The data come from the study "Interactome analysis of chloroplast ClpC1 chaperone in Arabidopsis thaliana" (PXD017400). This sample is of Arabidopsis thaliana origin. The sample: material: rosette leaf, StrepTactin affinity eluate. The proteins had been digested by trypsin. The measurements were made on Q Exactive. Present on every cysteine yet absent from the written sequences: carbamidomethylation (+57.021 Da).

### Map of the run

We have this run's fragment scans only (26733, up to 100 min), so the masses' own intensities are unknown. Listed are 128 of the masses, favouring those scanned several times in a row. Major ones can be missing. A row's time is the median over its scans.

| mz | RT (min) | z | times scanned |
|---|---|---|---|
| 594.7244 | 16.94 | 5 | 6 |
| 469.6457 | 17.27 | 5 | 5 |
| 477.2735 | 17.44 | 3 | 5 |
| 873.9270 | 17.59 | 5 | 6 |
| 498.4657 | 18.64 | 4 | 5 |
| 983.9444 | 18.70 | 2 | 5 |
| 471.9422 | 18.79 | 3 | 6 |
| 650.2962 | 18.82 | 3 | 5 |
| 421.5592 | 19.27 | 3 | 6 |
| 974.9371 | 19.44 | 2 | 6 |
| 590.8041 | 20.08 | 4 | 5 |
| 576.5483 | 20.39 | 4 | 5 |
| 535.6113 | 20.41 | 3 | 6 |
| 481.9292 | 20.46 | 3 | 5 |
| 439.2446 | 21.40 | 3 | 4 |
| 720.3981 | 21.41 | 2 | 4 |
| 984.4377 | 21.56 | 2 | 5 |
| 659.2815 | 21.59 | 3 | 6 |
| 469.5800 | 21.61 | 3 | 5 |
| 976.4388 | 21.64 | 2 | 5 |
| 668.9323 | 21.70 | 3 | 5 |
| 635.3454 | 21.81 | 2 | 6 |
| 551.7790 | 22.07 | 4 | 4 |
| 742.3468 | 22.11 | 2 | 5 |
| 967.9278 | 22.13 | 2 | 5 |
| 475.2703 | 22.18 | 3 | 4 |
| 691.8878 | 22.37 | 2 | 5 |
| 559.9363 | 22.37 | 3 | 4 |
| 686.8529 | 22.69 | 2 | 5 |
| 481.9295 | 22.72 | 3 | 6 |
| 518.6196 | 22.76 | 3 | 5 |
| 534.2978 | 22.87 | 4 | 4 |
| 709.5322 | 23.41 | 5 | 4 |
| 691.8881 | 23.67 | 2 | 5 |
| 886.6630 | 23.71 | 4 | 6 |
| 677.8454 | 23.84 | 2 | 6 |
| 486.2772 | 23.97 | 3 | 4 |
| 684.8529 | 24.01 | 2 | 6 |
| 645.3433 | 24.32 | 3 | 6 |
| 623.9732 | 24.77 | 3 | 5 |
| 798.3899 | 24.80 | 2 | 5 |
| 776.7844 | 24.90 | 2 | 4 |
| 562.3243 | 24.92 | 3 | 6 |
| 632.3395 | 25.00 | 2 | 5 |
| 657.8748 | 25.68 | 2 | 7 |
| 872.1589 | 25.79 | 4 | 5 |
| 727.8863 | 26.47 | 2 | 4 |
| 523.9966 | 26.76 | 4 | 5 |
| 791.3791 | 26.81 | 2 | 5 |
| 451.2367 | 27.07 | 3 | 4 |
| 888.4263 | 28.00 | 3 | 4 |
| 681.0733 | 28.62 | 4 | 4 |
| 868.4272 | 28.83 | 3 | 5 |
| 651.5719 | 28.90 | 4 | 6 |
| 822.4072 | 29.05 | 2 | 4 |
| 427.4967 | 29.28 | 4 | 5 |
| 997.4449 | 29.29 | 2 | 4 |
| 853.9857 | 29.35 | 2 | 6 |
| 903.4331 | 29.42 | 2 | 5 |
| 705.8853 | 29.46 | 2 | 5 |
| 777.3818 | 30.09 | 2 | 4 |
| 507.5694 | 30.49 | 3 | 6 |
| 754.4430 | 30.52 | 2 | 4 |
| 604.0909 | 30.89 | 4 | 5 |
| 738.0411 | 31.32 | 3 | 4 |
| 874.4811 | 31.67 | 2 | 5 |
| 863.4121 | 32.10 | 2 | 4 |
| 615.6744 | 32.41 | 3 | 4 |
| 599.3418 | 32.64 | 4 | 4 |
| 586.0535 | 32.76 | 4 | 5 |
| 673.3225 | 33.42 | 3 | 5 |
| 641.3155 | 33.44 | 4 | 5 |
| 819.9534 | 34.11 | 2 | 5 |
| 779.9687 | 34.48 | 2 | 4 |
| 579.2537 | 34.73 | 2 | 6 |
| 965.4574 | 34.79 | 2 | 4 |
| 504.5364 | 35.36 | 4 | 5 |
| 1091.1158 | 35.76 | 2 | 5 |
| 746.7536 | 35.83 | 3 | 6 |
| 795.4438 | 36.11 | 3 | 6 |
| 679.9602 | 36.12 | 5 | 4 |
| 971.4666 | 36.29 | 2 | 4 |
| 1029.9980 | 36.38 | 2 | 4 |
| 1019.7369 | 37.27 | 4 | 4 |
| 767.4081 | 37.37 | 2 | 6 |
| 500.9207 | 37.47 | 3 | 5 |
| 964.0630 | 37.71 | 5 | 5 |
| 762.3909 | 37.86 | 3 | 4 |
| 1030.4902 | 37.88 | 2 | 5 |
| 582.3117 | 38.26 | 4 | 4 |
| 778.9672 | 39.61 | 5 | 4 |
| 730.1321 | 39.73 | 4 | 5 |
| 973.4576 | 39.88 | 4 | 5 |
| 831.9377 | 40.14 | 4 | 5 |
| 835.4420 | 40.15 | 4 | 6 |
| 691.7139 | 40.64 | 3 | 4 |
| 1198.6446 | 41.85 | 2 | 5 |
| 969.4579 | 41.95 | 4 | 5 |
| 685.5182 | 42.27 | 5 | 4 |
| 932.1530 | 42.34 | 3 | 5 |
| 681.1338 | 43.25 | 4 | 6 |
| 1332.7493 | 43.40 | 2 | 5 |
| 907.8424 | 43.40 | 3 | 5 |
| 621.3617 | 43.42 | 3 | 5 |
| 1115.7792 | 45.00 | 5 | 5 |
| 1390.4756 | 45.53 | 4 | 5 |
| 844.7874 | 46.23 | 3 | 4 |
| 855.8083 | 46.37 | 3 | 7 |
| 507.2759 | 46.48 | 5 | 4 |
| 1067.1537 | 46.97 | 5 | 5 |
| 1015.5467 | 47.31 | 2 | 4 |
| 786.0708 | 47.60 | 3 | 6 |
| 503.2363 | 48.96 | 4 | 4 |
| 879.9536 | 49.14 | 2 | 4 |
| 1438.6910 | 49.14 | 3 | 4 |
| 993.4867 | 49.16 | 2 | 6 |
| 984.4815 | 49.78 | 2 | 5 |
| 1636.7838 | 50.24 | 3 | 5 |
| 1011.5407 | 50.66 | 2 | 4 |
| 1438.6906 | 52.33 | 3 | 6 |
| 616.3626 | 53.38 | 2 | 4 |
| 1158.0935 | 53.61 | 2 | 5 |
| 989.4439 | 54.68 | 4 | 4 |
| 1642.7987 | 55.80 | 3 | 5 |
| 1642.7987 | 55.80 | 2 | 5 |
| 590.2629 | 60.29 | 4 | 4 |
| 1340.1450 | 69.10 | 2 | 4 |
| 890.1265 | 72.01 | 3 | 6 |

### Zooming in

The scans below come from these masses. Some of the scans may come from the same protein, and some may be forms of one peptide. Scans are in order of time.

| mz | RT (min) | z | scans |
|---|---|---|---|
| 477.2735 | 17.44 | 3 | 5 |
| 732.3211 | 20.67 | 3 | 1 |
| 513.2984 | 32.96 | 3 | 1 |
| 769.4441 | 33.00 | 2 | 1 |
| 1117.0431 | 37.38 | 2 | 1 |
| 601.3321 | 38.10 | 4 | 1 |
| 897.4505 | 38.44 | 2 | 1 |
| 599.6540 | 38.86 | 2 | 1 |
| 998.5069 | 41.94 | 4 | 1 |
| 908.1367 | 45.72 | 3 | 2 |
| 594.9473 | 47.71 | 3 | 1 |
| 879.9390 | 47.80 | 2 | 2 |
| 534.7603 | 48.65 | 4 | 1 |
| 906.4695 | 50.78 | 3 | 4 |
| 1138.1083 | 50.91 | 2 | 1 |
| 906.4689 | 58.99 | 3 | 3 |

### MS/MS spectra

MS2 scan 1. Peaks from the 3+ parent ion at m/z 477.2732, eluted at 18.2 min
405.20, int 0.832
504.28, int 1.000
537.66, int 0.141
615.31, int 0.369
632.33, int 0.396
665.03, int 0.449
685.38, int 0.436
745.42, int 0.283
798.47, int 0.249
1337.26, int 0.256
Leading candidate: K(ac)NISSIIQTLDR
How sure: 0.45
Runners-up: (ac)-KNISSIIQTLDR (prob. 0.35)
Too few site-determining ions to place the modification firmly.
From: Sulfotransferase (At3g50620, A0A384KQX9)
What each peak is (best match): 504.28 y4 | 632.33 y5 | 745.42 y6 | 685.38 b6 | 798.47 b7 | 615.31 y5-NH3

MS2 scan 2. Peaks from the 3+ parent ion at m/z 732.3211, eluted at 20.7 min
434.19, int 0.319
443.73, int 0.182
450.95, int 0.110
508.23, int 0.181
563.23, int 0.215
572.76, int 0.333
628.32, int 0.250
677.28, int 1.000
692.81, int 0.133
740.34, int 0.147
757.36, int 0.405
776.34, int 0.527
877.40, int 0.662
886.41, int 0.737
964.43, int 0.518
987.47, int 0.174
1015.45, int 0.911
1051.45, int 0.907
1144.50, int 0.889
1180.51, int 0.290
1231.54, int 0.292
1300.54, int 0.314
Leading candidate: WGRVEEEEESSTVNEGDDK
How sure: 0.99
From: Heat shock protein 90-5, chloroplastic (HSP90-5, Q9SIF2)
What each peak is: 434.19 y4 | 563.23 y5 | 677.28 y6 | 776.34 y7 | 877.40 y8 | 964.43 y9 | 1051.45 y10 | 1180.51 y11 | 628.32 b5 | 757.36 b6 | 886.41 b7 | 1015.45 b8 | 508.23 b8 2+ | 1144.50 b9 | 1231.54 b10 | 740.34 b6-NH3 | 1300.54 b11-H2O

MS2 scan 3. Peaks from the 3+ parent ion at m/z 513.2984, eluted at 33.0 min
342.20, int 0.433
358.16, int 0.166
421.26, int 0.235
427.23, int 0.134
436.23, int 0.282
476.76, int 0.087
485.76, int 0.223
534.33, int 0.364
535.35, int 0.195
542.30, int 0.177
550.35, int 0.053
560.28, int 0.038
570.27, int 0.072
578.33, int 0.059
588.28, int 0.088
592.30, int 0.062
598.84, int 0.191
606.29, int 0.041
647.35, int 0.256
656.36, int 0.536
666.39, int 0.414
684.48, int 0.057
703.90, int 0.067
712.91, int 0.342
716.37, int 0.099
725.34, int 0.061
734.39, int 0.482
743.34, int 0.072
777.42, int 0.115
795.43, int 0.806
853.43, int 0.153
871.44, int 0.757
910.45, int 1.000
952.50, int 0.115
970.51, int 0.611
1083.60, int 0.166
Leading candidate: LLDLIVHSLYSHK
How sure: 0.99
From: Heat shock protein 90-5, chloroplastic (HSP90-5, Q9SIF2)
What each peak is: 647.35 y5 | 734.39 y6 | 871.44 y7 | 436.23 y7 2+ | 970.51 y8 | 485.76 y8 2+ | 1083.60 y9 | 542.30 y9 2+ | 598.84 y10 2+ | 656.36 y11 2+ | 712.91 y12 2+ | 342.20 b3 | 716.37 y6-H2O | 853.43 y7-H2O | 952.50 y8-H2O | 476.76 y8-H2O 2+ | 703.90 y12-H2O 2+ | 550.35 b5-H2O

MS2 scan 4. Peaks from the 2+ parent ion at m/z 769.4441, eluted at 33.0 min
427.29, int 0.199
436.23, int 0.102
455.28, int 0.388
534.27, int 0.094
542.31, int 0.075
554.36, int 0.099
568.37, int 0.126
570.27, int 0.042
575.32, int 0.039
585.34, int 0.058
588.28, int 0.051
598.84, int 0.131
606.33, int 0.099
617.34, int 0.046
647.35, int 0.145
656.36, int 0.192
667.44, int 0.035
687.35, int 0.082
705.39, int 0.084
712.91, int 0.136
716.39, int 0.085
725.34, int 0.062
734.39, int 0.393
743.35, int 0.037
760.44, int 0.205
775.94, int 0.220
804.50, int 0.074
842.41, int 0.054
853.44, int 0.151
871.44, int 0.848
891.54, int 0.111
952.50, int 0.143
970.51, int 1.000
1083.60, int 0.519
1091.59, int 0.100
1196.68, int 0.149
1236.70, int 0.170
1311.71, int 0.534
Same neutral mass as scan 3, at another charge and at about the same time. The peaks in common include that scan's y6, y7, y7 2+, y8, y9, y10 2+, y11 2+ and y12 2+.
Leading candidate: LLDLIVHSLYSHK
How sure: 0.99
From: Heat shock protein 90-5, chloroplastic (HSP90-5, Q9SIF2)
What each peak is: 534.27 y4 | 647.35 y5 | 734.39 y6 | 871.44 y7 | 436.23 y7 2+ | 970.51 y8 | 1083.60 y9 | 1196.68 y10 | 598.84 y10 2+ | 1311.71 y11 | 656.36 y11 2+ | 712.91 y12 2+ | 455.28 b4 | 568.37 b5 | 667.44 b6 | 804.50 b7 | 891.54 b8 | 853.44 y7-H2O | 952.50 y8-H2O | 1236.70 b11-H2O | 427.29 a4 | 760.44 prec-H2O 2+

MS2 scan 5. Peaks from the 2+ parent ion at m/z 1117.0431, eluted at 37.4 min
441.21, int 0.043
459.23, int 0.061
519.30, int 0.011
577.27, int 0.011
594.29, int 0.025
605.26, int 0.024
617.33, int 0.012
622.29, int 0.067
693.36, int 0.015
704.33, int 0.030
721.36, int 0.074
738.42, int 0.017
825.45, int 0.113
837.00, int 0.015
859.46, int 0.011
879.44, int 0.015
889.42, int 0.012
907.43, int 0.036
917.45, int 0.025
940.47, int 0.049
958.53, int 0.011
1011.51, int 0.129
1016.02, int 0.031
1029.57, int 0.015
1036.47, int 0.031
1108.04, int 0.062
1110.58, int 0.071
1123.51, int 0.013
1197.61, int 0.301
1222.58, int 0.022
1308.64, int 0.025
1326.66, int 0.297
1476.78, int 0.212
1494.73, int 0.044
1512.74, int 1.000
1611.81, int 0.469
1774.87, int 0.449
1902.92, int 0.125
Leading candidate: SDKQYVWESVADSSSYLIR
How sure: 0.99
From: Heat shock protein 90-5, chloroplastic (HSP90-5, Q9SIF2)
What each peak is: 738.42 y6 | 825.45 y7 | 940.47 y8 | 1011.51 y9 | 1110.58 y10 | 1197.61 y11 | 1326.66 y12 | 1512.74 y13 | 1611.81 y14 | 1774.87 y15 | 1902.92 y16 | 1016.02 y17 2+ | 622.29 b5 | 721.36 b6 | 907.43 b7 | 1036.47 b8 | 1123.51 b9 | 1222.58 b10 | 1308.64 y12-H2O | 1494.73 y13-H2O | 441.21 b4-H2O | 605.26 b5-NH3 | 704.33 b6-NH3 | 889.42 b7-H2O | 594.29 a5 | 693.36 a6 | 879.44 a7 | 1108.04 prec-H2O 2+

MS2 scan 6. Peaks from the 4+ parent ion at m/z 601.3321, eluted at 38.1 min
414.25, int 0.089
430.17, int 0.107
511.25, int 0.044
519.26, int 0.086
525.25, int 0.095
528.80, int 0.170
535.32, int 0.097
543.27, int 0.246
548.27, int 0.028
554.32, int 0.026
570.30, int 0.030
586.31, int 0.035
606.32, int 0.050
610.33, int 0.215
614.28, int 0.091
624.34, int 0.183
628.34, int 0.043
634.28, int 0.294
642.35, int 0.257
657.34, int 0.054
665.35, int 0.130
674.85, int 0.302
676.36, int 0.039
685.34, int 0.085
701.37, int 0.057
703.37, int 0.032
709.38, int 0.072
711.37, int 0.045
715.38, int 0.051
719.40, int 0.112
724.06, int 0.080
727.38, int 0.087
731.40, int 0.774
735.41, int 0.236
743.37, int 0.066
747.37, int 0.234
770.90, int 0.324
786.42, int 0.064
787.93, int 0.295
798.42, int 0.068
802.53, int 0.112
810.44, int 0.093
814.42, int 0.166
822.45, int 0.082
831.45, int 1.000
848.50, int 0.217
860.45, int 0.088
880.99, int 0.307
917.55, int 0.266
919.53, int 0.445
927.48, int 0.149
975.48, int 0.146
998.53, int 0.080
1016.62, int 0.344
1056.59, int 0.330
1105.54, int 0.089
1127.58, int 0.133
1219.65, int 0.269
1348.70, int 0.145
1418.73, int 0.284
Leading candidate: LTQAEVVSLLEYHALAEYKPK
How sure: 0.99
From: Fasciclin-like arabinogalactan protein 8 (FLA8, O22126) (or a close relative)
What each peak is: 535.32 y4 | 735.41 y6 | 848.50 y7 | 919.53 y8 | 1056.59 y9 | 528.80 y9 2+ | 1219.65 y10 | 610.33 y10 2+ | 1348.70 y11 | 674.85 y11 2+ | 731.40 y12 2+ | 787.93 y13 2+ | 831.45 y14 2+ | 880.99 y15 2+ | 543.27 b5 | 642.35 b6 | 822.45 y14-H2O 2+ | 624.34 b6-H2O | 810.44 b8-H2O

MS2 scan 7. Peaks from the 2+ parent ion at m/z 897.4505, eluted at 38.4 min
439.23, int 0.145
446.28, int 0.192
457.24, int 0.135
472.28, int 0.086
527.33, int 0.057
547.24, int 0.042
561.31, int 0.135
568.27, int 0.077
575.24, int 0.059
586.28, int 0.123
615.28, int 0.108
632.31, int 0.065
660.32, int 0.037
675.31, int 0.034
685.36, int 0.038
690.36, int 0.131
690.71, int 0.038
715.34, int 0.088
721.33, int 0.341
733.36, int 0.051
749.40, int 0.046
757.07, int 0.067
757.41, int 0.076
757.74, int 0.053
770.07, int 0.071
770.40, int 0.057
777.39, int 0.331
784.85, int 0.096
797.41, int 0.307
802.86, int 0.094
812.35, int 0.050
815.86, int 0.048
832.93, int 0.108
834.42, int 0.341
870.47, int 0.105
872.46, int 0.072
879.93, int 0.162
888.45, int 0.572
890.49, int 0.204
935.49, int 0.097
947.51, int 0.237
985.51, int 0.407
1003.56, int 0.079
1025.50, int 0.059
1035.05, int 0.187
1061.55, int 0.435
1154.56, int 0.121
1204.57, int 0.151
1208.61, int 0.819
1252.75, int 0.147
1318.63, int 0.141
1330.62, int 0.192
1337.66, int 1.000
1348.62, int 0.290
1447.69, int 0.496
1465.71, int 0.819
Leading candidate: EAKQEFNLLCDWIK
How sure: 0.99
From: Heat shock protein 90-5, chloroplastic (HSP90-5, Q9SIF2)
What each peak is: 446.28 y3 | 561.31 y4 | 721.33 y5 | 834.42 y6 | 947.51 y7 | 1061.55 y8 | 1208.61 y9 | 1337.66 y10 | 1465.71 y11 | 797.41 y12 2+ | 832.93 y13 2+ | 457.24 b4 | 586.28 b5 | 733.36 b6 | 1348.62 b11 | 660.32 y10-H2O 2+ | 1447.69 y11-H2O | 439.23 b4-H2O | 568.27 b5-H2O | 715.34 b6-H2O | 1330.62 b11-H2O | 888.45 prec-H2O 2+

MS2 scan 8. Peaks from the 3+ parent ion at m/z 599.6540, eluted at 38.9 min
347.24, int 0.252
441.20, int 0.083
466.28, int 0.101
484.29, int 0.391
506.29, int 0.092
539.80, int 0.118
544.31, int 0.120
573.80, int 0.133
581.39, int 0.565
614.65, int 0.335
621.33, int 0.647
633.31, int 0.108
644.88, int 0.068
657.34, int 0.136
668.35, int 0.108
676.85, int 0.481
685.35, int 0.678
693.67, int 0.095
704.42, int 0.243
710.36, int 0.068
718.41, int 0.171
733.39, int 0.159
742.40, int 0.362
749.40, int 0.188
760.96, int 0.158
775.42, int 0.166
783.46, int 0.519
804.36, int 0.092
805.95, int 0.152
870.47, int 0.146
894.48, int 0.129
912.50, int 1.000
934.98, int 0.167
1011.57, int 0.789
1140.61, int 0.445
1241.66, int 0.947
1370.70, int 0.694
Leading candidate: AEILETEVEWLHSIK
How sure: 0.99
From: L-arabinokinase (ARA1, O23461)
What each peak is: 484.29 y4 | 783.46 y6 | 912.50 y7 | 1011.57 y8 | 506.29 y8 2+ | 1140.61 y9 | 1241.66 y10 | 621.33 y10 2+ | 1370.70 y11 | 742.40 y12 2+ | 657.34 b6 | 466.28 y4-H2O | 894.48 y7-H2O | 676.85 y11-H2O 2+ | 733.39 y12-H2O 2+

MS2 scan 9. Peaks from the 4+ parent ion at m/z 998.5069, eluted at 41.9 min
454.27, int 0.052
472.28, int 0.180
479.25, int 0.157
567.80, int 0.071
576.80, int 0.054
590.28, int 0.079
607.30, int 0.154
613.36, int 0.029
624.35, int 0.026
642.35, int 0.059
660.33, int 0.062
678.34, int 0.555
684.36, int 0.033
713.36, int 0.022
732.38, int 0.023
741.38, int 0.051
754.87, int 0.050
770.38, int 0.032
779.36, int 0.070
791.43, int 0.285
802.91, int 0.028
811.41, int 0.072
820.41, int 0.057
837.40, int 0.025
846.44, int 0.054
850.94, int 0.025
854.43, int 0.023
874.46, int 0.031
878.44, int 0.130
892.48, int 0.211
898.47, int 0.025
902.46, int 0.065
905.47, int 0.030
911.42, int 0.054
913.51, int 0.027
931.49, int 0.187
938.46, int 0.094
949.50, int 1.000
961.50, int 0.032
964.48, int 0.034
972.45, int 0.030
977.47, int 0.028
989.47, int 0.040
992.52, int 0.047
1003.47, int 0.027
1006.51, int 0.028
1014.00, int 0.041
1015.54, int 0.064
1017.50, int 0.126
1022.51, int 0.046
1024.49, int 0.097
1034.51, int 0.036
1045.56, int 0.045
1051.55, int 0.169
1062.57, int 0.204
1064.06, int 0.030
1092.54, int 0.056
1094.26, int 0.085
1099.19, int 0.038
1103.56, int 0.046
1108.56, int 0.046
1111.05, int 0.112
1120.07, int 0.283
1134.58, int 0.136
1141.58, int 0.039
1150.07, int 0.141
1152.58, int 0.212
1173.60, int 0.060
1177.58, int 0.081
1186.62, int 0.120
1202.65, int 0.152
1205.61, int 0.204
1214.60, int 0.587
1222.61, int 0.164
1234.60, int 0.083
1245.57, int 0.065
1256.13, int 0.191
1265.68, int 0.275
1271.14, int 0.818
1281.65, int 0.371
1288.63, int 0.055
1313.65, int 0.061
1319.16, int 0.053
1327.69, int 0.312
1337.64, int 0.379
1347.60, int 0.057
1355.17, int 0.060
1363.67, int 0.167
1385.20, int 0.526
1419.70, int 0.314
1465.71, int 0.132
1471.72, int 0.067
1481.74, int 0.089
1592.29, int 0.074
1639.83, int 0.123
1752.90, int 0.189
Leading candidate: IKPDPDNGTITITDTGIGMTKEELIDCLGTIAQSGTSK
How sure: 0.99
From: Heat shock protein 90-5, chloroplastic (HSP90-5, Q9SIF2)
What each peak is: 479.25 y5 | 607.30 y6 | 678.34 y7 | 791.43 y8 | 892.48 y9 | 949.50 y10 | 1062.57 y11 | 1222.61 y12 | 1337.64 y13 | 1120.07 y21 2+ | 1363.67 y26 2+ | 454.27 b4 | 938.46 b9 | 1051.55 b10 | 1152.58 b11 | 576.80 b11 2+ | 1265.68 b12 | 1481.74 b14 | 741.38 b14 2+ | 1639.83 b16 | 820.41 b16 2+ | 1752.90 b17 | 905.47 b18 2+ | 1150.07 b22 2+ | 1214.60 b23 2+ | 1271.14 b24 2+ | 1327.69 b25 2+ | 1385.20 b26 2+ | 590.28 y6-NH3 | 660.33 y7-H2O | 874.46 y9-H2O | 931.49 y10-H2O | 1045.56 y11-NH3 | 1017.50 y19-NH3 2+ | 1111.05 y21-H2O 2+ | 1355.17 y26-NH3 2+ | 1034.51 b10-NH3 | 1134.58 b11-H2O | 567.80 b11-H2O 2+ | 732.38 b14-H2O 2+ | 811.41 b16-H2O 2+ | 1141.58 b22-NH3 2+ | 1205.61 b23-H2O 2+ | 1319.16 b25-NH3 2+ | 1592.29 b30-NH3 2+

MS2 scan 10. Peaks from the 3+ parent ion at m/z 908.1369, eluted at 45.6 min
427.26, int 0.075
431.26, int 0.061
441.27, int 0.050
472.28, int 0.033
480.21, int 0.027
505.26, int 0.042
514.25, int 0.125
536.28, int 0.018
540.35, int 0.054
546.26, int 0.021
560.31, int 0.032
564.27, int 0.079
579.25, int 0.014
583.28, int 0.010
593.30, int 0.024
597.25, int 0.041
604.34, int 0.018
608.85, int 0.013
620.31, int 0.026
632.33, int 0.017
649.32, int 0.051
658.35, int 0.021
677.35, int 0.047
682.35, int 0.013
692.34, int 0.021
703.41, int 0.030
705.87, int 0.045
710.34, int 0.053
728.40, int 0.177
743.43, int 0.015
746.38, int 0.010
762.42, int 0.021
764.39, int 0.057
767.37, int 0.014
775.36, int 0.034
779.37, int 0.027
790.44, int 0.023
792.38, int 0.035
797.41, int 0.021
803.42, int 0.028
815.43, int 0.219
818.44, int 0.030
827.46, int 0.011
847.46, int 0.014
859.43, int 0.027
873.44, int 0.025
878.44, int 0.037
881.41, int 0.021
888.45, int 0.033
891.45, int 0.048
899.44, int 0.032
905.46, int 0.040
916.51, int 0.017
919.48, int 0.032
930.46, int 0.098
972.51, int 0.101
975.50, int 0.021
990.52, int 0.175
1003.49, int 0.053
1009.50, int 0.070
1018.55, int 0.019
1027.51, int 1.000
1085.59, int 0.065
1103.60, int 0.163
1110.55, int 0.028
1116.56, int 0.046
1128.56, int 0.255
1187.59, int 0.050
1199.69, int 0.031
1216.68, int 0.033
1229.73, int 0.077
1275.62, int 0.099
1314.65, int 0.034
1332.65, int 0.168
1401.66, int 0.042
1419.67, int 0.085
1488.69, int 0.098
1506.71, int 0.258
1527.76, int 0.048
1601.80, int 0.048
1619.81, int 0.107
Leading candidate: VVDLLYDTAIISSGFTPDSPAELGNK
How sure: 0.99
From: Heat shock protein 90-5, chloroplastic (HSP90-5, Q9SIF2)
What each peak is: 431.26 y4 | 560.31 y5 | 728.40 y7 | 815.43 y8 | 930.46 y9 | 1027.51 y10 | 514.25 y10 2+ | 1128.56 y11 | 1275.62 y12 | 1332.65 y13 | 1419.67 y14 | 710.34 y14 2+ | 1506.71 y15 | 1619.81 y16 | 427.26 b4 | 540.35 b5 | 703.41 b6 | 818.44 b7 | 919.48 b8 | 990.52 b9 | 1103.60 b10 | 1216.68 b11 | 797.41 y8-H2O | 1009.50 y10-H2O | 505.26 y10-H2O 2+ | 1110.55 y11-H2O | 1314.65 y13-H2O | 1401.66 y14-H2O | 1488.69 y15-H2O | 1601.80 y16-H2O | 972.51 b9-H2O | 1085.59 b10-H2O | 790.44 a7 | 597.25 PDSPAE internal

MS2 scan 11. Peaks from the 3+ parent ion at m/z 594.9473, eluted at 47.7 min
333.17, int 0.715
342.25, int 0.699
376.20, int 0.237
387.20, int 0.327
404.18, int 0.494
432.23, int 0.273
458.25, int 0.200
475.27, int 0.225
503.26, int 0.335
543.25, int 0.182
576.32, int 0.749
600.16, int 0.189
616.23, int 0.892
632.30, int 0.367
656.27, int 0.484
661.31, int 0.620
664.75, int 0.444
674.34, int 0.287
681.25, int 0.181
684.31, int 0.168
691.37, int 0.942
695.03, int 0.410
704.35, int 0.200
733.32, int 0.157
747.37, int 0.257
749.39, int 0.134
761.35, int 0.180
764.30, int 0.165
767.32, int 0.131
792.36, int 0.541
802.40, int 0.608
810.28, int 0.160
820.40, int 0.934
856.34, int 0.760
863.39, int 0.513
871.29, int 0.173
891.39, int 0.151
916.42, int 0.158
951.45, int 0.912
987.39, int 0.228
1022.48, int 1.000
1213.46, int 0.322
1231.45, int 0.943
Leading candidate: VGGFAAEEAMEDPIPIL plus an aluminium ion in place of three protons (+23.958 Da), site not determined
How sure: 0.90
From: Chaperone protein ClpC2, chloroplastic (CLPC2, Q9SXJ7)
What each peak is: 342.25 y3 | 691.37 y6 | 820.40 y7 | 951.45 y8 | 1022.48 y9 | 432.23 b5 | 503.26 b6 | 632.30 b7 | 761.35 b8 | 1231.45 b12 | 802.40 y7-H2O | 1213.46 b12-H2O | 475.27 a6

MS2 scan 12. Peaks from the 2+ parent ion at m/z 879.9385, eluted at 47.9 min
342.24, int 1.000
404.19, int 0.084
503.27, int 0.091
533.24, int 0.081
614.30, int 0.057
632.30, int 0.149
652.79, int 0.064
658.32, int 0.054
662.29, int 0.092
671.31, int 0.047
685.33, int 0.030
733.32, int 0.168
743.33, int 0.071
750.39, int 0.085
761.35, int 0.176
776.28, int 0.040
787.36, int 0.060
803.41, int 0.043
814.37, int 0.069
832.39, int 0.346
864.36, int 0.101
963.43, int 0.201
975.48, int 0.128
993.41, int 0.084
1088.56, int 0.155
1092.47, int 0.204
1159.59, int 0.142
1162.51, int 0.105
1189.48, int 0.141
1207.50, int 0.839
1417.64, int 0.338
Against scan 11, the neutral mass is about 23.96 Da lighter. The peaks in common include scan 11's b6, b7, b8 and y3. Shifted by that mass: scan 11's b12 to 1207.50.
Leading candidate: VGGFAAEEAMEDPIPIL
How sure: 0.99
From: Chaperone protein ClpC2, chloroplastic (CLPC2, Q9SXJ7)
What each peak is: 342.24 y3 | 503.27 b6 | 632.30 b7 | 761.35 b8 | 832.39 b9 | 963.43 b10 | 1092.47 b11 | 1207.50 b12 | 1417.64 b14 | 614.30 b7-H2O | 814.37 b9-H2O | 1189.48 b12-H2O

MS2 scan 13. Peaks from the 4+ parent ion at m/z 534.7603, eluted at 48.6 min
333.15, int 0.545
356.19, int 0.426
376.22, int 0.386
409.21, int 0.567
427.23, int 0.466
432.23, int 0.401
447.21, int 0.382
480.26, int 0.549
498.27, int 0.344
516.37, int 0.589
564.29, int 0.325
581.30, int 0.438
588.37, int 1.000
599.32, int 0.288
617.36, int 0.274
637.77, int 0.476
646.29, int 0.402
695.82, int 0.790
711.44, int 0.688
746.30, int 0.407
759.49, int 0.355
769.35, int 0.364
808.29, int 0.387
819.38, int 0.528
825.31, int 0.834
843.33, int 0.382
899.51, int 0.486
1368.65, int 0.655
Leading candidate: QNLAATFVNAFVNAGFGQDK plus an aluminium ion in place of three protons (+23.958 Da), site not determined
How sure: 0.40
From: 26S proteasome non-ATPase regulatory subunit 2 homolog A (RPN1A, Q9SIV2), if the peptide is right
What each peak is: 746.30 y7 | 646.29 y12 2+ | 695.82 y13 2+ | 769.35 y14 2+ | 356.19 b3 | 427.23 b4 | 498.27 b5 | 599.32 b6 | 843.33 y8-NH3 | 637.77 y12-NH3 2+ | 409.21 b4-H2O | 480.26 b5-H2O | 581.30 b6-H2O

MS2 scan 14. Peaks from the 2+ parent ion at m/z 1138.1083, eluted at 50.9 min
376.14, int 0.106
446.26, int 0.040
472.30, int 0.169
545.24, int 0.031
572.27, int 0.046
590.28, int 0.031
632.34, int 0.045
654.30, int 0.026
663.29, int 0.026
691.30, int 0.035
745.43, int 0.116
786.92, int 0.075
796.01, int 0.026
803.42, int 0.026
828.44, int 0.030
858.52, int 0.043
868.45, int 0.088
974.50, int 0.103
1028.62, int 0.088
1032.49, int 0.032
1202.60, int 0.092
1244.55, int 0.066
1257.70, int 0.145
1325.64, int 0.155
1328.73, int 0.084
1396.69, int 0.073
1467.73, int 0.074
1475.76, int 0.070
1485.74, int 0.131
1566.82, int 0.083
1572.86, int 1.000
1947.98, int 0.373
Leading candidate: LTIPDYPFANDGLILWDAIK
How sure: 0.99
From: Lipoxygenase 2, chloroplastic (LOX2, P38418)
What each peak is: 446.26 y4 | 632.34 y5 | 745.43 y6 | 858.52 y7 | 1028.62 y9 | 1257.70 y11 | 1328.73 y12 | 1572.86 y14 | 786.92 y14 2+ | 868.45 y15 2+ | 1947.98 y17 | 974.50 y17 2+ | 545.24 PFAND internal

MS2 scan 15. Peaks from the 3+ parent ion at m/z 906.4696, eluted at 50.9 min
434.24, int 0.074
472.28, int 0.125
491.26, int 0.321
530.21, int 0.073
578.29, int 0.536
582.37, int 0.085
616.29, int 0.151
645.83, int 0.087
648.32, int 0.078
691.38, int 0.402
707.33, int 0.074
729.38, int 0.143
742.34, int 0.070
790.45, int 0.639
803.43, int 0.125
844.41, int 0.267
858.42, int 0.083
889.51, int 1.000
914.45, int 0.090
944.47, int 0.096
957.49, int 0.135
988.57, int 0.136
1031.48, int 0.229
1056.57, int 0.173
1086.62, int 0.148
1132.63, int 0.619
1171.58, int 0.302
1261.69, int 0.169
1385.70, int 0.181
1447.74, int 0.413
Leading candidate: DIKEGDSVIVDVDAEGSVVVLSGTTGR
How sure: 0.99
From: Chaperone protein ClpC2, chloroplastic (CLPC2, Q9SXJ7)
What each peak is: 434.24 y4 | 491.26 y5 | 578.29 y6 | 691.38 y7 | 790.45 y8 | 889.51 y9 | 988.57 y10 | 1132.63 y12 | 1261.69 y13 | 1447.74 y15 | 844.41 b8 | 957.49 b9 | 1056.57 b10 | 1171.58 b11 | 1385.70 b13

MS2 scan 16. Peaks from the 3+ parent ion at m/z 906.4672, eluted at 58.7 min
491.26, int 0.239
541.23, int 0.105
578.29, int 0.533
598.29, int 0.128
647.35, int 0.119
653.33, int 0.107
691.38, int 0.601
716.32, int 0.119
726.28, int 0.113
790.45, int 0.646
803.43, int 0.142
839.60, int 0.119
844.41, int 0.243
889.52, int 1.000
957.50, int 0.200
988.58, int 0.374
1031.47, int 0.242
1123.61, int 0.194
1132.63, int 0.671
Same precursor as scan 15, but 8 min later. The peaks in common include that scan's b9, y5, y6, y7, y8, y9, y10 and y12.
Leading candidate: DIKEGDSVIVDVDAEGSVVVLSGTTGR
How sure: 0.90
From: Chaperone protein ClpC2, chloroplastic (CLPC2, Q9SXJ7)
What each peak is: 491.26 y5 | 578.29 y6 | 691.38 y7 | 790.45 y8 | 889.52 y9 | 988.58 y10 | 1132.63 y12 | 844.41 b8 | 957.50 b9

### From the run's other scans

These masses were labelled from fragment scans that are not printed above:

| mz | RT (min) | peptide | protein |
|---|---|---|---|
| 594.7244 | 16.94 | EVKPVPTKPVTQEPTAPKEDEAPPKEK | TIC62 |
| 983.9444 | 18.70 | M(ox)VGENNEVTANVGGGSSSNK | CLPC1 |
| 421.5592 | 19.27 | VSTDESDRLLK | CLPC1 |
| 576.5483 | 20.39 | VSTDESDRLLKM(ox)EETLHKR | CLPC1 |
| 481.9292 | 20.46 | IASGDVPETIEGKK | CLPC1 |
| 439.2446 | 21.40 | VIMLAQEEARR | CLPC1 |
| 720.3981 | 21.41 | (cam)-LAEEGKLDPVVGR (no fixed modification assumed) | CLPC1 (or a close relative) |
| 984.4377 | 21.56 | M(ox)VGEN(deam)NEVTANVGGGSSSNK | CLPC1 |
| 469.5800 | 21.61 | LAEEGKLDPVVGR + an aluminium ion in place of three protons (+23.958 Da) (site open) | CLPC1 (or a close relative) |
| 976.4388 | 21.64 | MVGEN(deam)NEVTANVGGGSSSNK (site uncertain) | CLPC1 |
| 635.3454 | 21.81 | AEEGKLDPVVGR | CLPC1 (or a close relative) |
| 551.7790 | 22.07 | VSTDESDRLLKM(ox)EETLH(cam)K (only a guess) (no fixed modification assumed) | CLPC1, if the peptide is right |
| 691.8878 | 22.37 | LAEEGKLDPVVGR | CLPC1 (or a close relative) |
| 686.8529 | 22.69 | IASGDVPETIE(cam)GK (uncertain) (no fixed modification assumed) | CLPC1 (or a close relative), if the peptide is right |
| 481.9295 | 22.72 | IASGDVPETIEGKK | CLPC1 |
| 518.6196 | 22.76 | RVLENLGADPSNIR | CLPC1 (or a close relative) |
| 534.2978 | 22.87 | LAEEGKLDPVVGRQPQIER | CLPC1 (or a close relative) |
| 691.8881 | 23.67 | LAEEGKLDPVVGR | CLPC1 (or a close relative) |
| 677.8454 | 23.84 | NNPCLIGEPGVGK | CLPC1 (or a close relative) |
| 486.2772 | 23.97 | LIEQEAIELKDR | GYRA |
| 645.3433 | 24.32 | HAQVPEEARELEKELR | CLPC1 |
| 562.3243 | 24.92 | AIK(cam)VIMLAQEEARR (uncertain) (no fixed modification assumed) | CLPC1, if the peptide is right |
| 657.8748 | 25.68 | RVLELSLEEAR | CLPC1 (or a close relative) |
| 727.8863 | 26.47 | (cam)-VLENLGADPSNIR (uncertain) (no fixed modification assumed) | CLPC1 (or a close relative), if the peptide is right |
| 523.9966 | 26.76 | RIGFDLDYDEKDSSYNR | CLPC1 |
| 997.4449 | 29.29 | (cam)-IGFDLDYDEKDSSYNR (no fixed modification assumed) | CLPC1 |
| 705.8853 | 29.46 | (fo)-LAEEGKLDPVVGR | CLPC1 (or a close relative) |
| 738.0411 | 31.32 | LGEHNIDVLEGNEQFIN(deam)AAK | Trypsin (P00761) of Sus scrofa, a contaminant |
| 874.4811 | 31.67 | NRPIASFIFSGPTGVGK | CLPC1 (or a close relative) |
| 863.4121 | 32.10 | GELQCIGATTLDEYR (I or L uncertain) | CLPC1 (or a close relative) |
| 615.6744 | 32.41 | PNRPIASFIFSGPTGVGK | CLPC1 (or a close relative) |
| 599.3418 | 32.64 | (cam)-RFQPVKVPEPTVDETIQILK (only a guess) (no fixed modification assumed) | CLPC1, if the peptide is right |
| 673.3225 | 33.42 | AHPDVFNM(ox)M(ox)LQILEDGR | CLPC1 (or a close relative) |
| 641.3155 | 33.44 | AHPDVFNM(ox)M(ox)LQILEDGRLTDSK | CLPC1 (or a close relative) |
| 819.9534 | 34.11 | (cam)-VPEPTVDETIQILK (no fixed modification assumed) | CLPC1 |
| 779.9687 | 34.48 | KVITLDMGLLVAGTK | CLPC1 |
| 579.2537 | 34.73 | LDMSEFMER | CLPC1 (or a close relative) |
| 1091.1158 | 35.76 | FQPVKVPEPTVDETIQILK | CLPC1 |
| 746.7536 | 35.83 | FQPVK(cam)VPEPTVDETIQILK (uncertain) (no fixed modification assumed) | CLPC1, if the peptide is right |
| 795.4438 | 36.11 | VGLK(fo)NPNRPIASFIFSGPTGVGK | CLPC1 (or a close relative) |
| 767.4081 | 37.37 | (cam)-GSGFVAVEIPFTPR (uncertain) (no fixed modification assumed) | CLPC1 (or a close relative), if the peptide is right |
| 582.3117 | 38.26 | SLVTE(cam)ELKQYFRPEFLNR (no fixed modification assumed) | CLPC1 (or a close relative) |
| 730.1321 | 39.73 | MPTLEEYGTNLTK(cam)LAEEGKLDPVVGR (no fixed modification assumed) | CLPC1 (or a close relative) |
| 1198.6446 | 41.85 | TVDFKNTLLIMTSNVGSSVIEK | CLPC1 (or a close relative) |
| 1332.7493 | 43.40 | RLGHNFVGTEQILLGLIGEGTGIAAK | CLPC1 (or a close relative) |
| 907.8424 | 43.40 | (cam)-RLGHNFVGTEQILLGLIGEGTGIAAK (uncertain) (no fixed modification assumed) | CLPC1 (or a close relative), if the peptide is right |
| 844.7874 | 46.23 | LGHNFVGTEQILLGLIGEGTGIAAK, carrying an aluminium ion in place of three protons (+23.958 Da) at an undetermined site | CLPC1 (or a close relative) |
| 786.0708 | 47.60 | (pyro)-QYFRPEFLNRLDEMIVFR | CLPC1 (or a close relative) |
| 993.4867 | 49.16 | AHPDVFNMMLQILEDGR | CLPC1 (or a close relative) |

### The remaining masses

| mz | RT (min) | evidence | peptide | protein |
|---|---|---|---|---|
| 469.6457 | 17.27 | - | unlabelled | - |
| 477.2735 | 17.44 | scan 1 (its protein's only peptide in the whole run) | K(ac)NISSIIQTLDR (site uncertain) | Sulfotransferase (A0A384KQX9) (rests on one peptide) |
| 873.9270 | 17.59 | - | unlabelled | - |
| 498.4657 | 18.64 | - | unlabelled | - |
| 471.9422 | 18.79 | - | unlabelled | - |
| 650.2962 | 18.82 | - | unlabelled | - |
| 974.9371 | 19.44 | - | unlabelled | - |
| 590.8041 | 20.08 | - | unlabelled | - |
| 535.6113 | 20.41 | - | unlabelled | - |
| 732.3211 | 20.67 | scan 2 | WGRVEEEEESSTVNEGDDK | HSP90-5 |
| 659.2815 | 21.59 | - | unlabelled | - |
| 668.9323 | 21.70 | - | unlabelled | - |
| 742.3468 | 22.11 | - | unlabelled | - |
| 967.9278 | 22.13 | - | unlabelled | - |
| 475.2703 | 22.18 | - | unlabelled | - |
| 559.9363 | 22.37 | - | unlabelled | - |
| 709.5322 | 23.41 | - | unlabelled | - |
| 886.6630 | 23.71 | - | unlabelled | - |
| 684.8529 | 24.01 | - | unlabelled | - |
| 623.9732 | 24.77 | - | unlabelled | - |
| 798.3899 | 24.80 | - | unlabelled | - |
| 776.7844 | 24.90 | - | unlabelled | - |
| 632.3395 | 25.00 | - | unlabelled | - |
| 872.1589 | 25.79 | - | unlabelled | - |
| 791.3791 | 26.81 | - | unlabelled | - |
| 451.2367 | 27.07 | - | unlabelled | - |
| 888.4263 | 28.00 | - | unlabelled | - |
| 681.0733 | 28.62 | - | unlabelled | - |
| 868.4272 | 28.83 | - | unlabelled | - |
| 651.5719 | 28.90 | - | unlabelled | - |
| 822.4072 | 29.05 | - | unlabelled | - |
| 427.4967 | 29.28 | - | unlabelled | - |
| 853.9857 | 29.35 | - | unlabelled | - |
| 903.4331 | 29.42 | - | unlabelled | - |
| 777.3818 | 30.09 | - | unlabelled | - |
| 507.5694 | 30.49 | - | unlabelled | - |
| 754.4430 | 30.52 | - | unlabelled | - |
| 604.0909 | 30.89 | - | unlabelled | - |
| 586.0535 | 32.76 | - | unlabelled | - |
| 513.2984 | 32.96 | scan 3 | LLDLIVHSLYSHK | HSP90-5 |
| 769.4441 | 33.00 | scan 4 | LLDLIVHSLYSHK | HSP90-5 |
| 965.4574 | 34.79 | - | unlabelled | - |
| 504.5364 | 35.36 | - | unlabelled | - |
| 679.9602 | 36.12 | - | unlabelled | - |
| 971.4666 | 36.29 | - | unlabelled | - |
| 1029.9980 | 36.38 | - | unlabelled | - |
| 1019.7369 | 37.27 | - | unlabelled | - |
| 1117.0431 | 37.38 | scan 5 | SDKQYVWESVADSSSYLIR | HSP90-5 |
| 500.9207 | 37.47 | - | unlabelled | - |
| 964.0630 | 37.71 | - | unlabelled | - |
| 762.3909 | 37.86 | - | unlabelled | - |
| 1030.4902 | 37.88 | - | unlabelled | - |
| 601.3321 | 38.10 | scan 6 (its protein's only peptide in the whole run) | LTQAEVVSLLEYHALAEYKPK | FLA8 (or a close relative) (rests on one peptide) |
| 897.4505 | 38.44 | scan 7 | EAKQEFNLLCDWIK | HSP90-5 |
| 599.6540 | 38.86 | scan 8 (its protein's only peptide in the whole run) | AEILETEVEWLHSIK | ARA1 (rests on one peptide) |
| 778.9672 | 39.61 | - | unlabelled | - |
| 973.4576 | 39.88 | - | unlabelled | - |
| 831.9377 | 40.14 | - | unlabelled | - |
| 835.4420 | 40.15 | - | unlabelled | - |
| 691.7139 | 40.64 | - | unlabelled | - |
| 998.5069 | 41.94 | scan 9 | IKPDPDNGTITITDTGIGMTKEELIDCLGTIAQSGTSK | HSP90-5 |
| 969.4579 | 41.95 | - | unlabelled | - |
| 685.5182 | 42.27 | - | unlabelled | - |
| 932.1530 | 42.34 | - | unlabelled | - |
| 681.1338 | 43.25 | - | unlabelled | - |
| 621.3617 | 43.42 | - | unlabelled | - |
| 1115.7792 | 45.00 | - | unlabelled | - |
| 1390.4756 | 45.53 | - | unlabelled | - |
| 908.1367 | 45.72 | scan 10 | VVDLLYDTAIISSGFTPDSPAELGNK | HSP90-5 |
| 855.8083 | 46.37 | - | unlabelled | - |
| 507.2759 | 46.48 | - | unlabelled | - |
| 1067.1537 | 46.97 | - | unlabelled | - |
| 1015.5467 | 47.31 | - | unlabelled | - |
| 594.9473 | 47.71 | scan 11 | VGGFAAEEAMEDPIPIL with an aluminium ion in place of three protons (+23.958 Da) (unlocalised) | CLPC2 |
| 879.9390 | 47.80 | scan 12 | VGGFAAEEAMEDPIPIL | CLPC2 |
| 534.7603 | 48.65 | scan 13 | QNLAATFVNAFVNAGFGQDK with an aluminium ion in place of three protons (+23.958 Da); the site is not settled (only a guess) | RPN1A, if the peptide is right |
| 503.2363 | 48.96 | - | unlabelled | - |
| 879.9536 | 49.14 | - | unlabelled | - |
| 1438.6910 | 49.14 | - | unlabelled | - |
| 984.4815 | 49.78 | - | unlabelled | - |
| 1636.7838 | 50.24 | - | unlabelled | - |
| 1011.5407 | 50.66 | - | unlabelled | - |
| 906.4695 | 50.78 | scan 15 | DIKEGDSVIVDVDAEGSVVVLSGTTGR | CLPC2 |
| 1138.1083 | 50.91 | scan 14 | LTIPDYPFANDGLILWDAIK | LOX2 |
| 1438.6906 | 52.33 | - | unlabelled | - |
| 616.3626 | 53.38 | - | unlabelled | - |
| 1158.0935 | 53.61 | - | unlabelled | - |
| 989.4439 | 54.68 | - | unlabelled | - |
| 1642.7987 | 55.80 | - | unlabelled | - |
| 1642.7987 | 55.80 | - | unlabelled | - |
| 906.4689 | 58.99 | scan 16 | DIKEGDSVIVDVDAEGSVVVLSGTTGR | CLPC2 |
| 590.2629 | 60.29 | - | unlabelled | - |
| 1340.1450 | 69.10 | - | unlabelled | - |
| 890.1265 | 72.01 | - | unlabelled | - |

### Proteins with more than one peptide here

- Scans 2, 3, 4, 5, 7, 9 and 10: 6 peptides of Heat shock protein 90-5, chloroplastic (HSP90-5, Q9SIF2). These scans cover residues 88-100, 139-176, 220-238, 604-617, 703-728 and 741-759 of its 780 residues.
- Scans 11, 12, 15 and 16: 2 peptides of Chaperone protein ClpC2, chloroplastic (CLPC2, Q9SXJ7). These scans cover residues 909-952 of its 952 residues.